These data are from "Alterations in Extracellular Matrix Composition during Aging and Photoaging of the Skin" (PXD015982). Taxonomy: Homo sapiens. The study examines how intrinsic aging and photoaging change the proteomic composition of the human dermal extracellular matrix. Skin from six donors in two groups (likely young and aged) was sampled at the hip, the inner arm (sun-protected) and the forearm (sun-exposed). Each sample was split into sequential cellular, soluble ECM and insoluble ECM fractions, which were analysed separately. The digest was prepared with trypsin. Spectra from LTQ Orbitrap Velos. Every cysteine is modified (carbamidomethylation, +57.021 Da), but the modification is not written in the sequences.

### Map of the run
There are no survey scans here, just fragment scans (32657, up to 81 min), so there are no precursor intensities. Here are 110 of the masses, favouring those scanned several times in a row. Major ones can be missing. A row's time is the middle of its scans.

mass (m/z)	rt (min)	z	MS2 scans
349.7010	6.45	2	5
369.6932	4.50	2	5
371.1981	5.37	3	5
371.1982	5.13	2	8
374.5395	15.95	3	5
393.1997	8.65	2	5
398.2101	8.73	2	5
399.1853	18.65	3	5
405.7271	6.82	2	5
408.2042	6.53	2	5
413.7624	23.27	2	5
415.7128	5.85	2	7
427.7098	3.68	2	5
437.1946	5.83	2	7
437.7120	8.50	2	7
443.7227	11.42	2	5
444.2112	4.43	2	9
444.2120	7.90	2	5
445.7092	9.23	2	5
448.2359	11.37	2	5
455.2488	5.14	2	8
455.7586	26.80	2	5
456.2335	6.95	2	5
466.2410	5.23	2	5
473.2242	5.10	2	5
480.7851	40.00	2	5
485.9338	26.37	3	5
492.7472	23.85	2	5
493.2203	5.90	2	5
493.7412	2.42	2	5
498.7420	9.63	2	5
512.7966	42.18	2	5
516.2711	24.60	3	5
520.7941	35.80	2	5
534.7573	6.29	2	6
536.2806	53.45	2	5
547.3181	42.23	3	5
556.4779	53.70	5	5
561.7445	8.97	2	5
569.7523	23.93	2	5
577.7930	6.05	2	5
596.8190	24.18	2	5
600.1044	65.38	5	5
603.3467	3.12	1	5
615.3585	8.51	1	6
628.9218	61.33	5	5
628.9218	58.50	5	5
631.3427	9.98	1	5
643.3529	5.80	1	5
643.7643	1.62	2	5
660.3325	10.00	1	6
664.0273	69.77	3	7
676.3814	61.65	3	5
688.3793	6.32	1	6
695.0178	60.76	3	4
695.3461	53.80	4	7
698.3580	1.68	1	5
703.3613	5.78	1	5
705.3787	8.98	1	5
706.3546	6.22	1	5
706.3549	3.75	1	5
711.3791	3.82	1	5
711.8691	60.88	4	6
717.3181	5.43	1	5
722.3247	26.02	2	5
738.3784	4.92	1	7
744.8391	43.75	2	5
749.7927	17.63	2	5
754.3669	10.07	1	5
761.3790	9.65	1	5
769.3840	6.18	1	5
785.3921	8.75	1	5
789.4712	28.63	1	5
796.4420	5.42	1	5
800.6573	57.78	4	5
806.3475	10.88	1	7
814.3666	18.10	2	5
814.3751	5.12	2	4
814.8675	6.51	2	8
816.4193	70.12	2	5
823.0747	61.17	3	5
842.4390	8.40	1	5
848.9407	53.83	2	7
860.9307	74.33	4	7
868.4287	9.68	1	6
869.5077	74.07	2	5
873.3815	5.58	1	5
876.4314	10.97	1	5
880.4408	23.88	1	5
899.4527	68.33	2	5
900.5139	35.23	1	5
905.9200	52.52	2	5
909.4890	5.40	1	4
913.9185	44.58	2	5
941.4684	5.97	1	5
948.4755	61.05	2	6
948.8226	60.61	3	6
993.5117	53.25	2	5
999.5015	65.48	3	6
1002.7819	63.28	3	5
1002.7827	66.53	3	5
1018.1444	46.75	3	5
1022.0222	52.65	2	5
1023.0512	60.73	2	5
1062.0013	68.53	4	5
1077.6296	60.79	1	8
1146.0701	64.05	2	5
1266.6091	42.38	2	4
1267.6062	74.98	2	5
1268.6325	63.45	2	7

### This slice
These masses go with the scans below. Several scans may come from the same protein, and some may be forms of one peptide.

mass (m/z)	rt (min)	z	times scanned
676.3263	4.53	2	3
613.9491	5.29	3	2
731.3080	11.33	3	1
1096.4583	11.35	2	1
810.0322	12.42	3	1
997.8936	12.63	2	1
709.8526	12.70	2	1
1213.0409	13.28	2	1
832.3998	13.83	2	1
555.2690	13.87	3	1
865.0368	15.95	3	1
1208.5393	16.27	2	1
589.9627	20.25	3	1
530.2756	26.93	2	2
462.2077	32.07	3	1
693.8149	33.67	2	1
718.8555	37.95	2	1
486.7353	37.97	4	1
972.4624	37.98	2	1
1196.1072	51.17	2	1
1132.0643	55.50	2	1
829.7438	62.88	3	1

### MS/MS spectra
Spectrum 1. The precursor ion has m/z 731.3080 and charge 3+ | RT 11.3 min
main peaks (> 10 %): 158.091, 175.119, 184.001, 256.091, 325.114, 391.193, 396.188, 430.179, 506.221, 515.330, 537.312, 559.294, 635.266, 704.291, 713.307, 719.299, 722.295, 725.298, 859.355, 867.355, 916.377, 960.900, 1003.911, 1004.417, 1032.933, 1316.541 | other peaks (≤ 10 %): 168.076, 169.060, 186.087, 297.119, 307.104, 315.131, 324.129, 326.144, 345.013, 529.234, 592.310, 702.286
Candidate: QGSSVSQDRDSEGHSEDSER (prob. 99%)
Peak assignments:
a2+	158.091
b2-H2O+	168.076
b2-NH3+	169.060
y1+	175.119
b2+	186.087
b3-NH3+	256.091
internal EGH	324.129
y3+	391.193
y7++	430.179
y4+	506.221
y5+	635.266
y12++	702.286
y6-H2O+	704.291
y6+	722.295
parent-H2O+++	725.298
y7+	859.355
y15++	867.355
y8+	916.377
y18++	1003.911
b13-NH3+	1316.541

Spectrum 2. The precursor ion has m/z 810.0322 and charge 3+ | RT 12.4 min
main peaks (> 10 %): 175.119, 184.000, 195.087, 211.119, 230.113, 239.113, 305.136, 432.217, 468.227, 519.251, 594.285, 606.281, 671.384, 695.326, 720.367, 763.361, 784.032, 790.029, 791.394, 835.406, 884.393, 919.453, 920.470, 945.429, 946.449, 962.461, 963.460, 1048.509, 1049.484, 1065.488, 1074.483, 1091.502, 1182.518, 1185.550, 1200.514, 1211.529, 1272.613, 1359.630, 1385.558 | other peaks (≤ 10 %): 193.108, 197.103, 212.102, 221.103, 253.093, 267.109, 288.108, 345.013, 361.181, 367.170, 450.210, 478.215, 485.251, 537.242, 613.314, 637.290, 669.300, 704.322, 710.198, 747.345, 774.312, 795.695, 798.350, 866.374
Candidate: HTQTSSGGQAASSHEQAR[Deamidated]SSAGER (prob. 95%)
Peak assignments:
y1+	175.119
a2+	211.119
internal TQ-H2O	212.102
b2-H2O+	221.103
internal TQ	230.113
b2+	239.113
internal HE	267.109
y3+	361.181
b3+	367.170
y4+	432.217
b4-H2O+	450.210
b10++	478.215
y5+	519.251
b5-H2O+	537.242
y6+	606.281
b14++	669.300
y7+	763.361
b9-H2O+	866.374
b9+	884.393
y9-NH3+	945.429
y9+	962.461
y10-NH3+	1074.483
y10+	1091.502
b13-H2O+	1182.518
b13+	1200.514
y11-NH3+	1211.529

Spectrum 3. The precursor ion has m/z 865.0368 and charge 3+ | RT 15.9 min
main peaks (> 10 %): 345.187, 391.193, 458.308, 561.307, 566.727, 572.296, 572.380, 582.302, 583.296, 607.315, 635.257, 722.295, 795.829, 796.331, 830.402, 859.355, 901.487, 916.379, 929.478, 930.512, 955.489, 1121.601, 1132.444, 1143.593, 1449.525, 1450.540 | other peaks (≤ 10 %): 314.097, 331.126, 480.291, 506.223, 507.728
Candidate: TSRPRGSSVSQ[Deamidated]DSDSEGHSEDSER (prob. 55%) / TSRPRGSSVSQDSDSEGHSEDSER picked at isotope +1 (prob. 35%)
A deamidated peptide is hard to tell from a heavier isotope of the unmodified one.
Peak assignments for the leading candidate:
b3+	345.187
y3+	391.193
y4+	506.223
y10++	566.727
y5+	635.257
y6+	722.295
y7+	859.355
y8+	916.379
y10+	1132.444
y13+	1449.525
y13+ M+1	1450.540

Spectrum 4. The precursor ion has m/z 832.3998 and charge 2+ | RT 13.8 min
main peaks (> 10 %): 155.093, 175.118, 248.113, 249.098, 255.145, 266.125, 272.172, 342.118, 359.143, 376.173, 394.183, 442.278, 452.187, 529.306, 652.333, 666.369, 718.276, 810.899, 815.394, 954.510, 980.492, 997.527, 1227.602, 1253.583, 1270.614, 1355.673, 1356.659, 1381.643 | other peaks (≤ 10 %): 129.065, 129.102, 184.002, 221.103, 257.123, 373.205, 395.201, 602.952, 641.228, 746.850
Candidate: HQQ[Deamidated]SADSSRHSGIPR (prob. 70%) / HQQSADSSRHSGIPR picked at isotope +1 (prob. 20%)
A deamidated peptide is hard to tell from a heavier isotope of the unmodified one.
Peak assignments for the leading candidate:
y1+	175.118
b2-H2O+	248.113
b2-NH3+	249.098
y2-NH3+	255.145
b2+	266.125
y2+	272.172
internal HSGI	395.201
y4+	442.278
y5+	529.306
y6+	666.369
y13-NH3+	1381.643

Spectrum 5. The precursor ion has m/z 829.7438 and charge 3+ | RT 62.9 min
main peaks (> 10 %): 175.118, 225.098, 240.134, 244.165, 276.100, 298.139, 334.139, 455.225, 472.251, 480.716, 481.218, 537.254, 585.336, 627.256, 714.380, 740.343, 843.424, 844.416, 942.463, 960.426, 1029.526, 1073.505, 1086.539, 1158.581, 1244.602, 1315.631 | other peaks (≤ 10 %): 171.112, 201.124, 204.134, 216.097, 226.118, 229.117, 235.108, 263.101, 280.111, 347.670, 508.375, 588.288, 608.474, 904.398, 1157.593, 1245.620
Candidate: HSLCELYGIVASAGSVEELPAER (prob. 99%)
Peak assignments:
internal GI	171.112
y1+	175.118
internal SL	201.124
internal SAG	216.097
b2+	225.098
internal VE	229.117
internal PAE	298.139
y4-NH3+	455.225
y4+	472.251
b8++	480.716
b8++ M+1	481.218
b9++	537.254
y5+	585.336
b5+	627.256
y6+	714.380
b6+	740.343
y7+	843.424
b8+	960.426
y9+	1029.526
b9+	1073.505
y10+	1086.539
y11+	1157.593
y12+	1244.602
y13+	1315.631

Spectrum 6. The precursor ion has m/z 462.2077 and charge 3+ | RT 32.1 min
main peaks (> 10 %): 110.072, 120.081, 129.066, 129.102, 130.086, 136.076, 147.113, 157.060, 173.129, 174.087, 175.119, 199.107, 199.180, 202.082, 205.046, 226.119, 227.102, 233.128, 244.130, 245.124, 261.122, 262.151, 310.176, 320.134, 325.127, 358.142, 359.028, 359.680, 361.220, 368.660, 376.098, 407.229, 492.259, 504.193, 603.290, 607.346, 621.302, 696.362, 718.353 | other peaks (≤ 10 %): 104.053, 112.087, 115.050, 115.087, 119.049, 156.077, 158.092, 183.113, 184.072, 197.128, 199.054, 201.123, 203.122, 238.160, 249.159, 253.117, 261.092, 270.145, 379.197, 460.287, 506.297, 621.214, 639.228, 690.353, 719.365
Candidate: M[Oxidation]MD[Dehydrated]KYPEMVSR (prob. 50%) / MM[Oxidation]D[Dehydrated]KYPEMVSR (prob. 35%)
Positional isomers that this scan does not fully resolve.
Peak assignments for the leading candidate:
Imm-M	104.053
Imm-R-NH3	112.087
Imm-Y	136.076
y1-NH3+	158.092
y1+	175.119
y2-NH3+	245.124
y2+	262.151
b5-H2O++	325.127
internal PEM	358.142
y6++	359.680
y3+	361.220
b3+	376.098
y4+	492.259
b4+	504.193
y5-H2O+	603.290
y5+	621.302
y6+	718.353

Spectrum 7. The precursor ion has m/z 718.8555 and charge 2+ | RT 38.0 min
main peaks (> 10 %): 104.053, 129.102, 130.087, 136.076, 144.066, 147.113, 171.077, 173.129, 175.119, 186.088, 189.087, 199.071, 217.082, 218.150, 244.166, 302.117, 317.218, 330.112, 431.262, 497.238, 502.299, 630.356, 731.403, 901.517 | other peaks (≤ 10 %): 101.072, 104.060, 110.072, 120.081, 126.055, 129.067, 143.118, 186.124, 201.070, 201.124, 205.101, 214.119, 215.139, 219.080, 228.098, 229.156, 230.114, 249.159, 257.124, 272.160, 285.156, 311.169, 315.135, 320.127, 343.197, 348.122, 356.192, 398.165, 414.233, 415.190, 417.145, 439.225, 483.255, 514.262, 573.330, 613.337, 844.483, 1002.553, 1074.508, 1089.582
Candidate: DTMSTGLTGAANVAK (prob. 99%)
Peak assignments:
internal GA-CO	101.072
Imm-M	104.053
internal GA	129.067
y1-H2O+	129.102
y1-NH3+	130.087
y1+	147.113
internal AN	186.088
internal NV-CO	186.124
a2+	189.087
b2-H2O+	199.071
internal MS-H2O	201.070
y2-NH3+	201.124
internal NV	214.119
internal LT	215.139
b2+	217.082
y2+	218.150
internal MS	219.080
internal TGA	230.114
internal AAN	257.124
internal TGL	272.160
internal ANV	285.156
y3+	317.218
a3+	320.127
b3-H2O+	330.112
internal LTGA	343.197
b3+	348.122
internal AANV	356.192
y4-NH3+	414.233
b4-H2O+	417.145
y4+	431.262
y5+	502.299
y6+	573.330
y7-NH3+	613.337
y7+	630.356
y8+	731.403
y9+	844.483
y10+	901.517
y11+	1002.553
y12+	1089.582

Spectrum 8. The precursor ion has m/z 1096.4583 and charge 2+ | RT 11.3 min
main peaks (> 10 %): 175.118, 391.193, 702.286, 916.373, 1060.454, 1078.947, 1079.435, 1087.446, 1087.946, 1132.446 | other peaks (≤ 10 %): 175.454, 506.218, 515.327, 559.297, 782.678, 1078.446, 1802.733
Same neutral mass as scan 1, at another charge and at about the same time. The peaks in common include scan 1's y1+, y3+, y4+, y8+ and y12++.
Candidate: QGSSVSQDRDSEGHSEDSER (prob. 90%)
Peak assignments:
y1+	175.118
y3+	391.193
y4+	506.218
y12++	702.286
y8+	916.373
b10+	1060.454
parent-H2O++	1087.446
parent-NH3++	1087.946
y10+	1132.446

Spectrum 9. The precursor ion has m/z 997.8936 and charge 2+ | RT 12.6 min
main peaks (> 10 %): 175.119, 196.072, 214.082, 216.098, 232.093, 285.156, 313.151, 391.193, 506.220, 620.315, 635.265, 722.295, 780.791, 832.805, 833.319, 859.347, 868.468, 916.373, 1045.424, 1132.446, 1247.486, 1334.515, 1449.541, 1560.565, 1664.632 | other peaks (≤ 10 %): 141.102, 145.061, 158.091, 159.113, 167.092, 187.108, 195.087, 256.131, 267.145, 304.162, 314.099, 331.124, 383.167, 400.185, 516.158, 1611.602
Candidate: GSSVSQDSDSEGHSEDSER (prob. 99%)
Peak assignments:
b2+	145.061
y1-NH3+	158.091
internal SV-CO	159.113
internal GH-CO	167.092
y1+	175.119
internal SV	187.108
internal GH	195.087
b3-H2O+	214.082
internal SQ	216.098
b3+	232.093
y2+	304.162
b4-H2O+	313.151
internal SQD	331.124
y3+	391.193
b5-H2O+	400.185
y4+	506.220
y5+	635.265
y6+	722.295
y14-NH3++	780.791
y15++	832.805
y7+	859.347
y8+	916.373
y9+	1045.424
y10+	1132.446
y11+	1247.486
y12+	1334.515
y13+	1449.541
y14-NH3+	1560.565
y15+	1664.632

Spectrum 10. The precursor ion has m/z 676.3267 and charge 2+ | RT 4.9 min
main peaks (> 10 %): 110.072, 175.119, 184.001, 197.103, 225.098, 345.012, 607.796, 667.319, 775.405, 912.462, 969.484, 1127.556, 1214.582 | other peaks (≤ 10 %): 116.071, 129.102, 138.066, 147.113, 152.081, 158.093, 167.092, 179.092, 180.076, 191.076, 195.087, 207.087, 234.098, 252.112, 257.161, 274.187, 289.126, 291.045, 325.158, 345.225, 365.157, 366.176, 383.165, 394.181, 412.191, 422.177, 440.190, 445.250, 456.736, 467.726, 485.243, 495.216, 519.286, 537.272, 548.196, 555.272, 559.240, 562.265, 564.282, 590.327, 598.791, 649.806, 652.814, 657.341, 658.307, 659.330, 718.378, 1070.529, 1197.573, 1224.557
Candidate: HSGTGHGQASSAVR (prob. 99%)
Peak assignments:
Imm-H	110.072
y1-NH3+	158.093
internal GH-CO	167.092
y1+	175.119
internal GH	195.087
a2+	197.103
b2-H2O+	207.087
b2+	225.098
y2-NH3+	257.161
y2+	274.187
y3+	345.225
b4-H2O+	365.157
b4+	383.165
internal HGQA	394.181
a5+	412.191
b5-H2O+	422.177
b5+	440.190
y9++	456.736
y10++	485.243
b11-H2O++	495.216
y5+	519.286
y12-H2O++	555.272
b6-H2O+	559.240
y12++	564.282
y6+	590.327
y13-H2O++	598.791
y13++	607.796
parent-H2O++	667.319
y7+	718.378
y8+	775.405
y9+	912.462
y10+	969.484
y11+	1070.529
y12+	1127.556
y13-NH3+	1197.573
y13+	1214.582

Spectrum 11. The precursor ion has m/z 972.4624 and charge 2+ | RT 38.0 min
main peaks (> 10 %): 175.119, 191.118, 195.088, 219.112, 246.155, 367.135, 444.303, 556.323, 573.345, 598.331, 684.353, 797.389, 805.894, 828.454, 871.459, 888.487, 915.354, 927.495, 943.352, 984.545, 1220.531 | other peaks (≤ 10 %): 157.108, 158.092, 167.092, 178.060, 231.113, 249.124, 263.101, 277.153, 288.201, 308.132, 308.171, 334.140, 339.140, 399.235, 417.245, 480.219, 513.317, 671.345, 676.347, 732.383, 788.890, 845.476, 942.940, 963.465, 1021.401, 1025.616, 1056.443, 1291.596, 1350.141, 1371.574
Candidate: AFDQDGDGHITVDELRR (prob. 99%)
Peak assignments:
y1-H2O+	157.108
y1-NH3+	158.092
internal GH-CO	167.092
y1+	175.119
a2+	191.118
internal GH	195.088
b2+	219.112
internal FD	263.101
internal GHI	308.171
b3+	334.140
internal GDGH	367.135
internal ELR	399.235
y3+	444.303
y4-NH3+	556.323
y4+	573.345
y10++	598.331
y5-NH3+	671.345
y12++	684.353
y14-NH3++	797.389
y14++	805.894
y7-NH3+	871.459
y7+	888.487
a9+	915.354
b9+	943.352
parent-H2O++	963.465
y8-NH3+	984.545
b10+	1056.443
b13+	1371.574

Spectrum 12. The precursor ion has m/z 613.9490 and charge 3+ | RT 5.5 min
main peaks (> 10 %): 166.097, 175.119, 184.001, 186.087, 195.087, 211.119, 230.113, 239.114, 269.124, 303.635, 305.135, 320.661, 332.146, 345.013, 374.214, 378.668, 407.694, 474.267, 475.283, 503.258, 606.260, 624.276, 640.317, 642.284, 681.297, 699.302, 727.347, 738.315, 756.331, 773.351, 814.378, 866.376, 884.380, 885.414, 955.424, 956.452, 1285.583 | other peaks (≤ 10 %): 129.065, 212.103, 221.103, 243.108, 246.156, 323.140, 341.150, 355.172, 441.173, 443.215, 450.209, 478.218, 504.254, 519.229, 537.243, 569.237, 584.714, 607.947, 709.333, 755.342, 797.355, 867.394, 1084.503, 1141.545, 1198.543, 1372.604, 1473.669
Relative to scan 2, the neutral mass is about 588.25 Da lighter. Recurring here: that scan's b2+, b9+, b10++ and y1+. Moved by the same mass: that scan's y9+ to 374.214 (y3+ here), y10+ to 503.258 (y4+ here).
Candidate: HTQTSSGGQAASSHEQAR (prob. 99%)
Peak assignments:
y1+	175.119
internal GQ	186.087
a2+	211.119
internal TQ-H2O	212.103
b2-H2O+	221.103
internal TQ	230.113
b2+	239.114
internal GGQ	243.108
y2+	246.156
b5-H2O++	269.124
y5++	320.661
b7-H2O++	341.150
y6-H2O++	355.172
y3+	374.214
b8++	378.668
y7++	407.694
internal SSHE	441.173
y8++	443.215
b4-H2O+	450.209
b10++	478.218
y4+	503.258
b5-H2O+	537.243
parent-H2O+++	607.947
b6-H2O+	624.276
y5+	640.317
b6+	642.284
b7-H2O+	681.297
b7+	699.302
y6-H2O+	709.333
y6+	727.347
b8-H2O+	738.315
b8+	756.331
y7-NH3+	797.355
y7+	814.378
b9-H2O+	866.376
y8-H2O+	867.394
b9+	884.380
y8+	885.414
b10+	955.424
y9+	956.452
y10+	1084.503
y11+	1141.545
y12+	1198.543
y13+	1285.583
y14+	1372.604
y15+	1473.669

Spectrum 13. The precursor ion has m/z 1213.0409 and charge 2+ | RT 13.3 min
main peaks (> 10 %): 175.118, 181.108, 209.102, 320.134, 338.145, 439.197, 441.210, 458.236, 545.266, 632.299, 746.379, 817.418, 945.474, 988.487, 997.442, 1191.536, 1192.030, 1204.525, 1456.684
Candidate: HAETSSGGQAASSHEQ[Deamidated]ARSSPGER (prob. 60%) / HAETSSGGQ[Deamidated]AASSHEQARSSPGER (prob. 20%) / HAETSSGGQAASSHEQARSSPGER picked at isotope +1 (prob. 5%)
A deamidated peptide is hard to tell from a heavier isotope of the unmodified one.
Peak assignments for the leading candidate:
y1+	175.118
a2+	181.108
b2+	209.102
b3-H2O+	320.134
b3+	338.145
b4+	439.197
y4-NH3+	441.210
y4+	458.236
y5+	545.266
y6+	632.299
y9+	988.487
b11+	997.442
parent-NH3++	1204.525

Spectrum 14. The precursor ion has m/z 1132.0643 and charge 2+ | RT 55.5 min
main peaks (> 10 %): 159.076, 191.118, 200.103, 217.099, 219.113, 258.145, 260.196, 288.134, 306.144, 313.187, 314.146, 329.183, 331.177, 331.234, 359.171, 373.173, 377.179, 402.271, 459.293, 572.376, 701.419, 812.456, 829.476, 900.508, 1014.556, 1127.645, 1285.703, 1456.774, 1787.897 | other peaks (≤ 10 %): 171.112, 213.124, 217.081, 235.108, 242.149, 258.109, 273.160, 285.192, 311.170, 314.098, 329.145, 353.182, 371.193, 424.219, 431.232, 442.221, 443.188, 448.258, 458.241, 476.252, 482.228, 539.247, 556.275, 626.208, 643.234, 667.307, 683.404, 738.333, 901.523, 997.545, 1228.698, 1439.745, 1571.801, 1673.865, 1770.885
Candidate: AFSAVDTDGNGTINAQELGAALK (prob. 99%)
Peak assignments:
internal SA	159.076
internal AV	171.112
a2+	191.118
internal AQ	200.103
internal DT	217.081
internal FS-H2O	217.099
b2+	219.113
internal FS	235.108
internal LGA	242.149
internal QE	258.109
internal SAV	258.145
y2+	260.196
b3-H2O+	288.134
b3+	306.144
internal TIN-H2O	311.170
internal LGAA	313.187
internal NAQ	314.146
internal AQE	329.145
internal TIN	329.183
y3+	331.234
internal QEL-H2O	353.182
b4-H2O+	359.171
internal QEL	371.193
internal SAVD	373.173
b4+	377.179
y4+	402.271
internal NAQE	443.188
a5+	448.258
b5-H2O+	458.241
y5+	459.293
b5+	476.252
y6+	572.376
y7-H2O+	683.404
y7+	701.419
y8-NH3+	812.456
y8+	829.476
y9+	900.508
y10+	1014.556
y11+	1127.645
y12+	1228.698
y13+	1285.703
y15-NH3+	1439.745
y15+	1456.774
y16+	1571.801

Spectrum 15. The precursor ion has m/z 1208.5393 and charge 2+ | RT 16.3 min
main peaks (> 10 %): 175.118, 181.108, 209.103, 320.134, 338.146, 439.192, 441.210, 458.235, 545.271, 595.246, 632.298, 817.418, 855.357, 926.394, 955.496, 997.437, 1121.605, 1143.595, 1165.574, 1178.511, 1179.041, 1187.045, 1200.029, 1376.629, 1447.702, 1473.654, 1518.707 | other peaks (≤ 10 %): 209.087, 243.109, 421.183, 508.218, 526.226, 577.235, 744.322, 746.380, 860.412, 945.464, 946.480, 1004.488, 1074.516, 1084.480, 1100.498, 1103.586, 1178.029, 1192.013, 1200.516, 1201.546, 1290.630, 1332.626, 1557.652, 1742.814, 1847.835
Candidate: HAETSSGGQAASSQEQ[Deamidated]ARSSPGER (prob. 80%) / HAETSSGGQAASSQ[Deamidated]EQARSSPGER (prob. 10%)
Peak assignments for the leading candidate:
y1+	175.118
a2+	181.108
b2+	209.103
internal GGQ	243.109
b3-H2O+	320.134
b3+	338.146
b4-H2O+	421.183
b4+	439.192
y4-NH3+	441.210
y4+	458.235
b5-H2O+	508.218
b5+	526.226
y5+	545.271
b6-H2O+	595.246
y6+	632.298
b9+	855.357
b10+	926.394
b11+	997.437
b12+	1084.480
y10-NH3+	1100.498
parent-NH3++	1200.029
y12+	1332.626
y14-NH3+	1473.654
b16+	1557.652

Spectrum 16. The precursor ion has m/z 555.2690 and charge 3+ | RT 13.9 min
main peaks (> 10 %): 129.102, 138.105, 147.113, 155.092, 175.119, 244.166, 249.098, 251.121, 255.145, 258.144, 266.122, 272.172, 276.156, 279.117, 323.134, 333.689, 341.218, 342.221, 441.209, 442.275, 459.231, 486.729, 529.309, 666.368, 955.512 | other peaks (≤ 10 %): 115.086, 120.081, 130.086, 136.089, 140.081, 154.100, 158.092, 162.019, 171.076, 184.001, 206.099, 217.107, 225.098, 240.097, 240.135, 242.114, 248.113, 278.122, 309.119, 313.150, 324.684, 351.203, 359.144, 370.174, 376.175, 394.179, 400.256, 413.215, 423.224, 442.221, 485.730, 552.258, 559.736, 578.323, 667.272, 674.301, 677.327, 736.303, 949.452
Candidate: HQQSADSSRHSGIPR picked at isotope +1 (prob. 90%)
Peak assignments:
y1-NH3+	158.092
y1+	175.119
internal SGI-H2O	240.135
b2-H2O+	248.113
b2-NH3+	249.098
y2-NH3+	255.145
internal SGI	258.144
b2+	266.122
y2+	272.172
y6-H2O++	324.684
y6++	333.689
b3-H2O+	376.175
b3+	394.179
y4+	442.275
y5+	529.309
b5+	552.258
y6+	666.368
b6+	667.272
b7-H2O+	736.303

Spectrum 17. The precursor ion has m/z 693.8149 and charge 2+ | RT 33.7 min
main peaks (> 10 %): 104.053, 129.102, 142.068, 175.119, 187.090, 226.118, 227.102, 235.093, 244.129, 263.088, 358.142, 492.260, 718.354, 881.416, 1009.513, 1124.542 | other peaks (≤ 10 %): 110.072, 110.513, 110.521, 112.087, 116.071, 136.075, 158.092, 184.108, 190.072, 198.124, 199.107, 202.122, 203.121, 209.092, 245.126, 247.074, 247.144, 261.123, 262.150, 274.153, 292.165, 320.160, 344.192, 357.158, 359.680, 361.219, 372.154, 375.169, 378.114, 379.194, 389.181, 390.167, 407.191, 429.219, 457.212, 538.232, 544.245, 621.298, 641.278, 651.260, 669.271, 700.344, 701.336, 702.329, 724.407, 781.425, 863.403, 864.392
Candidate: MMDKYPEMVSR (prob. 99%)
Peak assignments:
Imm-M	104.053
Imm-R-NH3	112.087
Imm-Y	136.075
y1-NH3+	158.092
y1+	175.119
internal PE-CO	199.107
internal PE-H2O	209.092
internal PE	227.102
a2+	235.093
internal DK	244.129
y2-NH3+	245.126
internal MD	247.074
internal YP	261.123
y2+	262.150
b2+	263.088
internal KY	292.165
y3-NH3+	344.192
internal PEM	358.142
y6++	359.680
y3+	361.219
internal YPE-H2O	372.154
internal MDK	375.169
b3+	378.114
internal YPE	390.167
internal DKY	407.191
internal PEMV	457.212
y4+	492.260
internal MDKY	538.232
internal PEMVS	544.245
y5+	621.298
a5+	641.278
b5-H2O+	651.260
b5+	669.271
y6-H2O+	700.344
y6+	718.354
y7-H2O+	863.403
y7-NH3+	864.392
y7+	881.416
y8+	1009.513
y9+	1124.542

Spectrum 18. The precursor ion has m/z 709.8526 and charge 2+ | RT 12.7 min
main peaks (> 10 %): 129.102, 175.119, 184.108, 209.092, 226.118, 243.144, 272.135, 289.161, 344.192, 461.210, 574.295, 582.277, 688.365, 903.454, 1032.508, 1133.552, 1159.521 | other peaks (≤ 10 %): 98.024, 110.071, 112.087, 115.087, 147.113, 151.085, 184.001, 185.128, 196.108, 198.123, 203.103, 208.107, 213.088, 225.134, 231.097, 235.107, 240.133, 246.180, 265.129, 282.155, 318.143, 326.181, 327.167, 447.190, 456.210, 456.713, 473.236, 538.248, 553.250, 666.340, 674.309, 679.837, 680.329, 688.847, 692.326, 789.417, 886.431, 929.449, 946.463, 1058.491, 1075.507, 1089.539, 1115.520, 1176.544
Candidate: NKTEN[Deamidated]TRLGDNR (prob. 55%) / NKTENTR[Deamidated]LGDNR (prob. 10%)
Positional isomers that this scan does not fully resolve.
Peak assignments for the leading candidate:
Imm-R-NH3	112.087
y1+	175.119
internal TE-CO	203.103
internal TE-H2O	213.088
b2-H2O+	225.134
b2-NH3+	226.118
internal TE	231.097
b2+	243.144
y2-NH3+	272.135
y2+	289.161
b3-H2O+	326.181
b3-NH3+	327.167
b3+	344.192
b4-NH3+	456.210
y4+	461.210
b4+	473.236
y5+	574.295
y8-NH3+	929.449
y8+	946.463
y9-NH3+	1058.491
y9+	1075.507
y10-NH3+	1159.521
y10+	1176.544

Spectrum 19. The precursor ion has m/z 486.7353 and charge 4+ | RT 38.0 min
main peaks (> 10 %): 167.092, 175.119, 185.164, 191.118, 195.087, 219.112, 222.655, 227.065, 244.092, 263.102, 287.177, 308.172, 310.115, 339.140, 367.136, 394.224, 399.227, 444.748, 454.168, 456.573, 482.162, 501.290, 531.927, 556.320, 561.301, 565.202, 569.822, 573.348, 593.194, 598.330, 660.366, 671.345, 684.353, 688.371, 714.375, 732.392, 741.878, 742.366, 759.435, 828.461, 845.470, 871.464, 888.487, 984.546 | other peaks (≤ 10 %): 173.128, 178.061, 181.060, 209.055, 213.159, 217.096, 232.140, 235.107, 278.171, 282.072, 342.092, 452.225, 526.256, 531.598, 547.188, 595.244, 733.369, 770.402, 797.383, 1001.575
Same neutral mass as scan 11, in a different charge state and at about the same time. Shared peaks include scan 11's b2+, y1+, y4+, y7+, y10++ and y12++.
Candidate: AFDQDGDGHITVDELRR (prob. 99%)
Peak assignments:
internal GH-CO	167.092
y1+	175.119
a2+	191.118
internal GH	195.087
b2+	219.112
y3++	222.655
internal FD-CO	235.107
internal DQ	244.092
internal FD	263.102
y4-H2O++	278.171
y4++	287.177
internal GHI	308.172
internal DGH	310.115
internal GDGH	367.136
y6++	394.224
y10+++	399.227
y7++	444.748
y12+++	456.573
y8++	501.290
y4-NH3+	556.320
y9-NH3++	561.301
y9++	569.822
y4+	573.348
y10++	598.330
y5-NH3+	671.345
y12++	684.353
y5+	688.371
y14-NH3++	797.383
y7-NH3+	871.464
y7+	888.487
y8-NH3+	984.546
y8+	1001.575

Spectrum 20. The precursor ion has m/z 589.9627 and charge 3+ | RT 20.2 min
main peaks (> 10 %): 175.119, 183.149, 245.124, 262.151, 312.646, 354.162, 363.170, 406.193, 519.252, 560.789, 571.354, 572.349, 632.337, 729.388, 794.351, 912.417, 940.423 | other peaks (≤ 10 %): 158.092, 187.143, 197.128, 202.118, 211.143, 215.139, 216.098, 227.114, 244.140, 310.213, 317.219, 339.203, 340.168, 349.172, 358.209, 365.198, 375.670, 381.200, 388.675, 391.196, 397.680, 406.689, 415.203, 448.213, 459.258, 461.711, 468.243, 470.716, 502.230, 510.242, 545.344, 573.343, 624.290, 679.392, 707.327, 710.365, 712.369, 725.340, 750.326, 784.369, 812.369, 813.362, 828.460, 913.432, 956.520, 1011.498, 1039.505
Candidate: SRHENTSQVPLQESR (prob. 99%)
Peak assignments:
y1-NH3+	158.092
y1+	175.119
internal PL-CO	183.149
internal VP	197.128
internal PL	211.143
internal NT	216.098
b2-NH3+	227.114
b2+	244.140
y2-NH3+	245.124
y2+	262.151
internal VPL	310.213
b5++	312.646
internal PLQ	339.203
b6-H2O++	354.162
b6++	363.170
y6++	365.198
b3+	381.200
y3+	391.196
b7-H2O++	397.680
b7++	406.689
b8-H2O++	461.711
internal PLQE	468.243
b8++	470.716
y4-NH3+	502.230
b4+	510.242
y4+	519.252
b5+	624.290
y5+	632.337
b6-H2O+	707.327
y6-NH3+	712.369
b6+	725.340
y6+	729.388
a7+	784.369
b7-H2O+	794.351
b7+	812.369
y7+	828.460
b8+	940.423
y8+	956.520
a9+	1011.498
b9+	1039.505

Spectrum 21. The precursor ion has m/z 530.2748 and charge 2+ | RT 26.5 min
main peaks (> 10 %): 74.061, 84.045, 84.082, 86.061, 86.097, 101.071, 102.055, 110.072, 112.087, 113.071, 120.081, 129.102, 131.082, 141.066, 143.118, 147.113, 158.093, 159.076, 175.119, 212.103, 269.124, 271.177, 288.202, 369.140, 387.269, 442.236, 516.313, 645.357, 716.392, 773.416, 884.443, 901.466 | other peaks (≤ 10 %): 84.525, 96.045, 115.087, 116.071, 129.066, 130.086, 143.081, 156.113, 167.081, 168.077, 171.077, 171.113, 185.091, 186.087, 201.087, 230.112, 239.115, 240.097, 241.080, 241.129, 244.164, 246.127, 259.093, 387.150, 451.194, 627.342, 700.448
Candidate: GTQGAEEVLR (prob. 99%)
Peak assignments:
Imm-T	74.061
Imm-E-H2O	84.045
Imm-L/I	86.097
Imm-Q	101.071
Imm-E	102.055
Imm-R-NH3	112.087
internal GA	129.066
a2+	131.082
b2-H2O+	141.066
y1-NH3+	158.093
b2+	159.076
y1+	175.119
internal QG	186.087
internal AE	201.087
internal TQ-H2O	212.103
internal TQ	230.112
internal EE-H2O	241.080
internal EE	259.093
b3-H2O+	269.124
y2-NH3+	271.177
y2+	288.202
internal GAEE	387.150
y3+	387.269
y8-H2O++	442.236
y4+	516.313
y5-H2O+	627.342
y5+	645.357
y6+	716.392
y7+	773.416
y8-NH3+	884.443
y8+	901.466

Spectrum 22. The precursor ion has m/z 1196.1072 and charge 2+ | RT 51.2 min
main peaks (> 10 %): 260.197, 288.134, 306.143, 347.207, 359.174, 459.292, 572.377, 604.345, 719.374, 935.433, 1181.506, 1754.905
Against scan 14, this peptide measures about 128.09 Da heavier. The peaks in common include scan 14's y2+, y5+ and y6+. Shifted by that mass: that scan's b2+ to 347.207 (b3+ here), b5+ to 604.345 (b6+ here).
Candidate: KAFSAVDTDGNGTINAQELGAALK (prob. 90%)
Peak assignments:
y2+	260.197
internal AFS-H2O	288.134
internal AFS	306.143
b3+	347.207
y5+	459.292
y6+	572.377
b6+	604.345
b7+	719.374
b9+	935.433

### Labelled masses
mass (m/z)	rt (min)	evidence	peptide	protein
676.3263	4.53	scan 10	HSGTGHGQASSAVR	FLG
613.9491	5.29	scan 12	HTQTSSGGQAASSHEQAR	FLG
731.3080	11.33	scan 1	QGSSVSQDRDSEGHSEDSER	FLG
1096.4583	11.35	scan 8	QGSSVSQDRDSEGHSEDSER	FLG
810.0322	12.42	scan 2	HTQTSSGGQAASSHEQAR[Deamidated]SSAGER	FLG
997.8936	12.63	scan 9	GSSVSQDSDSEGHSEDSER	FLG
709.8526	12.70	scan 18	NKTEN[Deamidated]TRLGDNR (uncertain)	FLG, if the peptide is right
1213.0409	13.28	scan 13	HAETSSGGQAASSHEQ[Deamidated]ARSSPGER (uncertain)	FLG
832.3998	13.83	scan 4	HQQ[Deamidated]SADSSRHSGIPR (uncertain)	FLG
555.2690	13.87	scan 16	HQQSADSSRHSGIPR picked at isotope +1	FLG
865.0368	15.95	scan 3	TSRPRGSSVSQ[Deamidated]DSDSEGHSEDSER (uncertain)	FLG
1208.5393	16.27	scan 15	HAETSSGGQAASSQEQ[Deamidated]ARSSPGER (uncertain)	FLG
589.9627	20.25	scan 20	SRHENTSQVPLQESR	FLG
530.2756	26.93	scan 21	GTQGAEEVLR	PLEC
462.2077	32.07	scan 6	M[Oxidation]MD[Dehydrated]KYPEMVSR (site uncertain)	CPA3
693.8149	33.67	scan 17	MMDKYPEMVSR	CPA3
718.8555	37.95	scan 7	DTMSTGLTGAANVAK	PLIN4
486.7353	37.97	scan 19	AFDQDGDGHITVDELRR	CALML5
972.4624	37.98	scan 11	AFDQDGDGHITVDELRR	CALML5
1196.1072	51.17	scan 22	KAFSAVDTDGNGTINAQELGAALK	CALML5
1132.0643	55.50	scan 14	AFSAVDTDGNGTINAQELGAALK	CALML5
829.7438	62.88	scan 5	HSLCELYGIVASAGSVEELPAER	PLIN4

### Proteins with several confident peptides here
- Scans 1, 2, 3, 4, 8, 9, 10, 12, 13, 15, 16 and 20: 10 peptides of Filaggrin (FLG, P20930). These scans cover residues 274-288, 722-735, 943-961, 1009-1032, 1037-1051, 1590-1609, 1657-1680, 2235-2258 and 2630-2653 of its 4061 residues. Scan 18 may belong here too.
- Scans 5 and 7: 2 peptides of Perilipin-4 (PLIN4, Q96Q06). These scans cover residues 401-415 and 1307-1329 of its 1371 residues.
- Scans 11, 14, 19 and 22: 3 peptides of Calmodulin-like protein 5 (CALML5, Q9NZT1). These scans cover residues 15-38 and 89-105 of its 146 residues.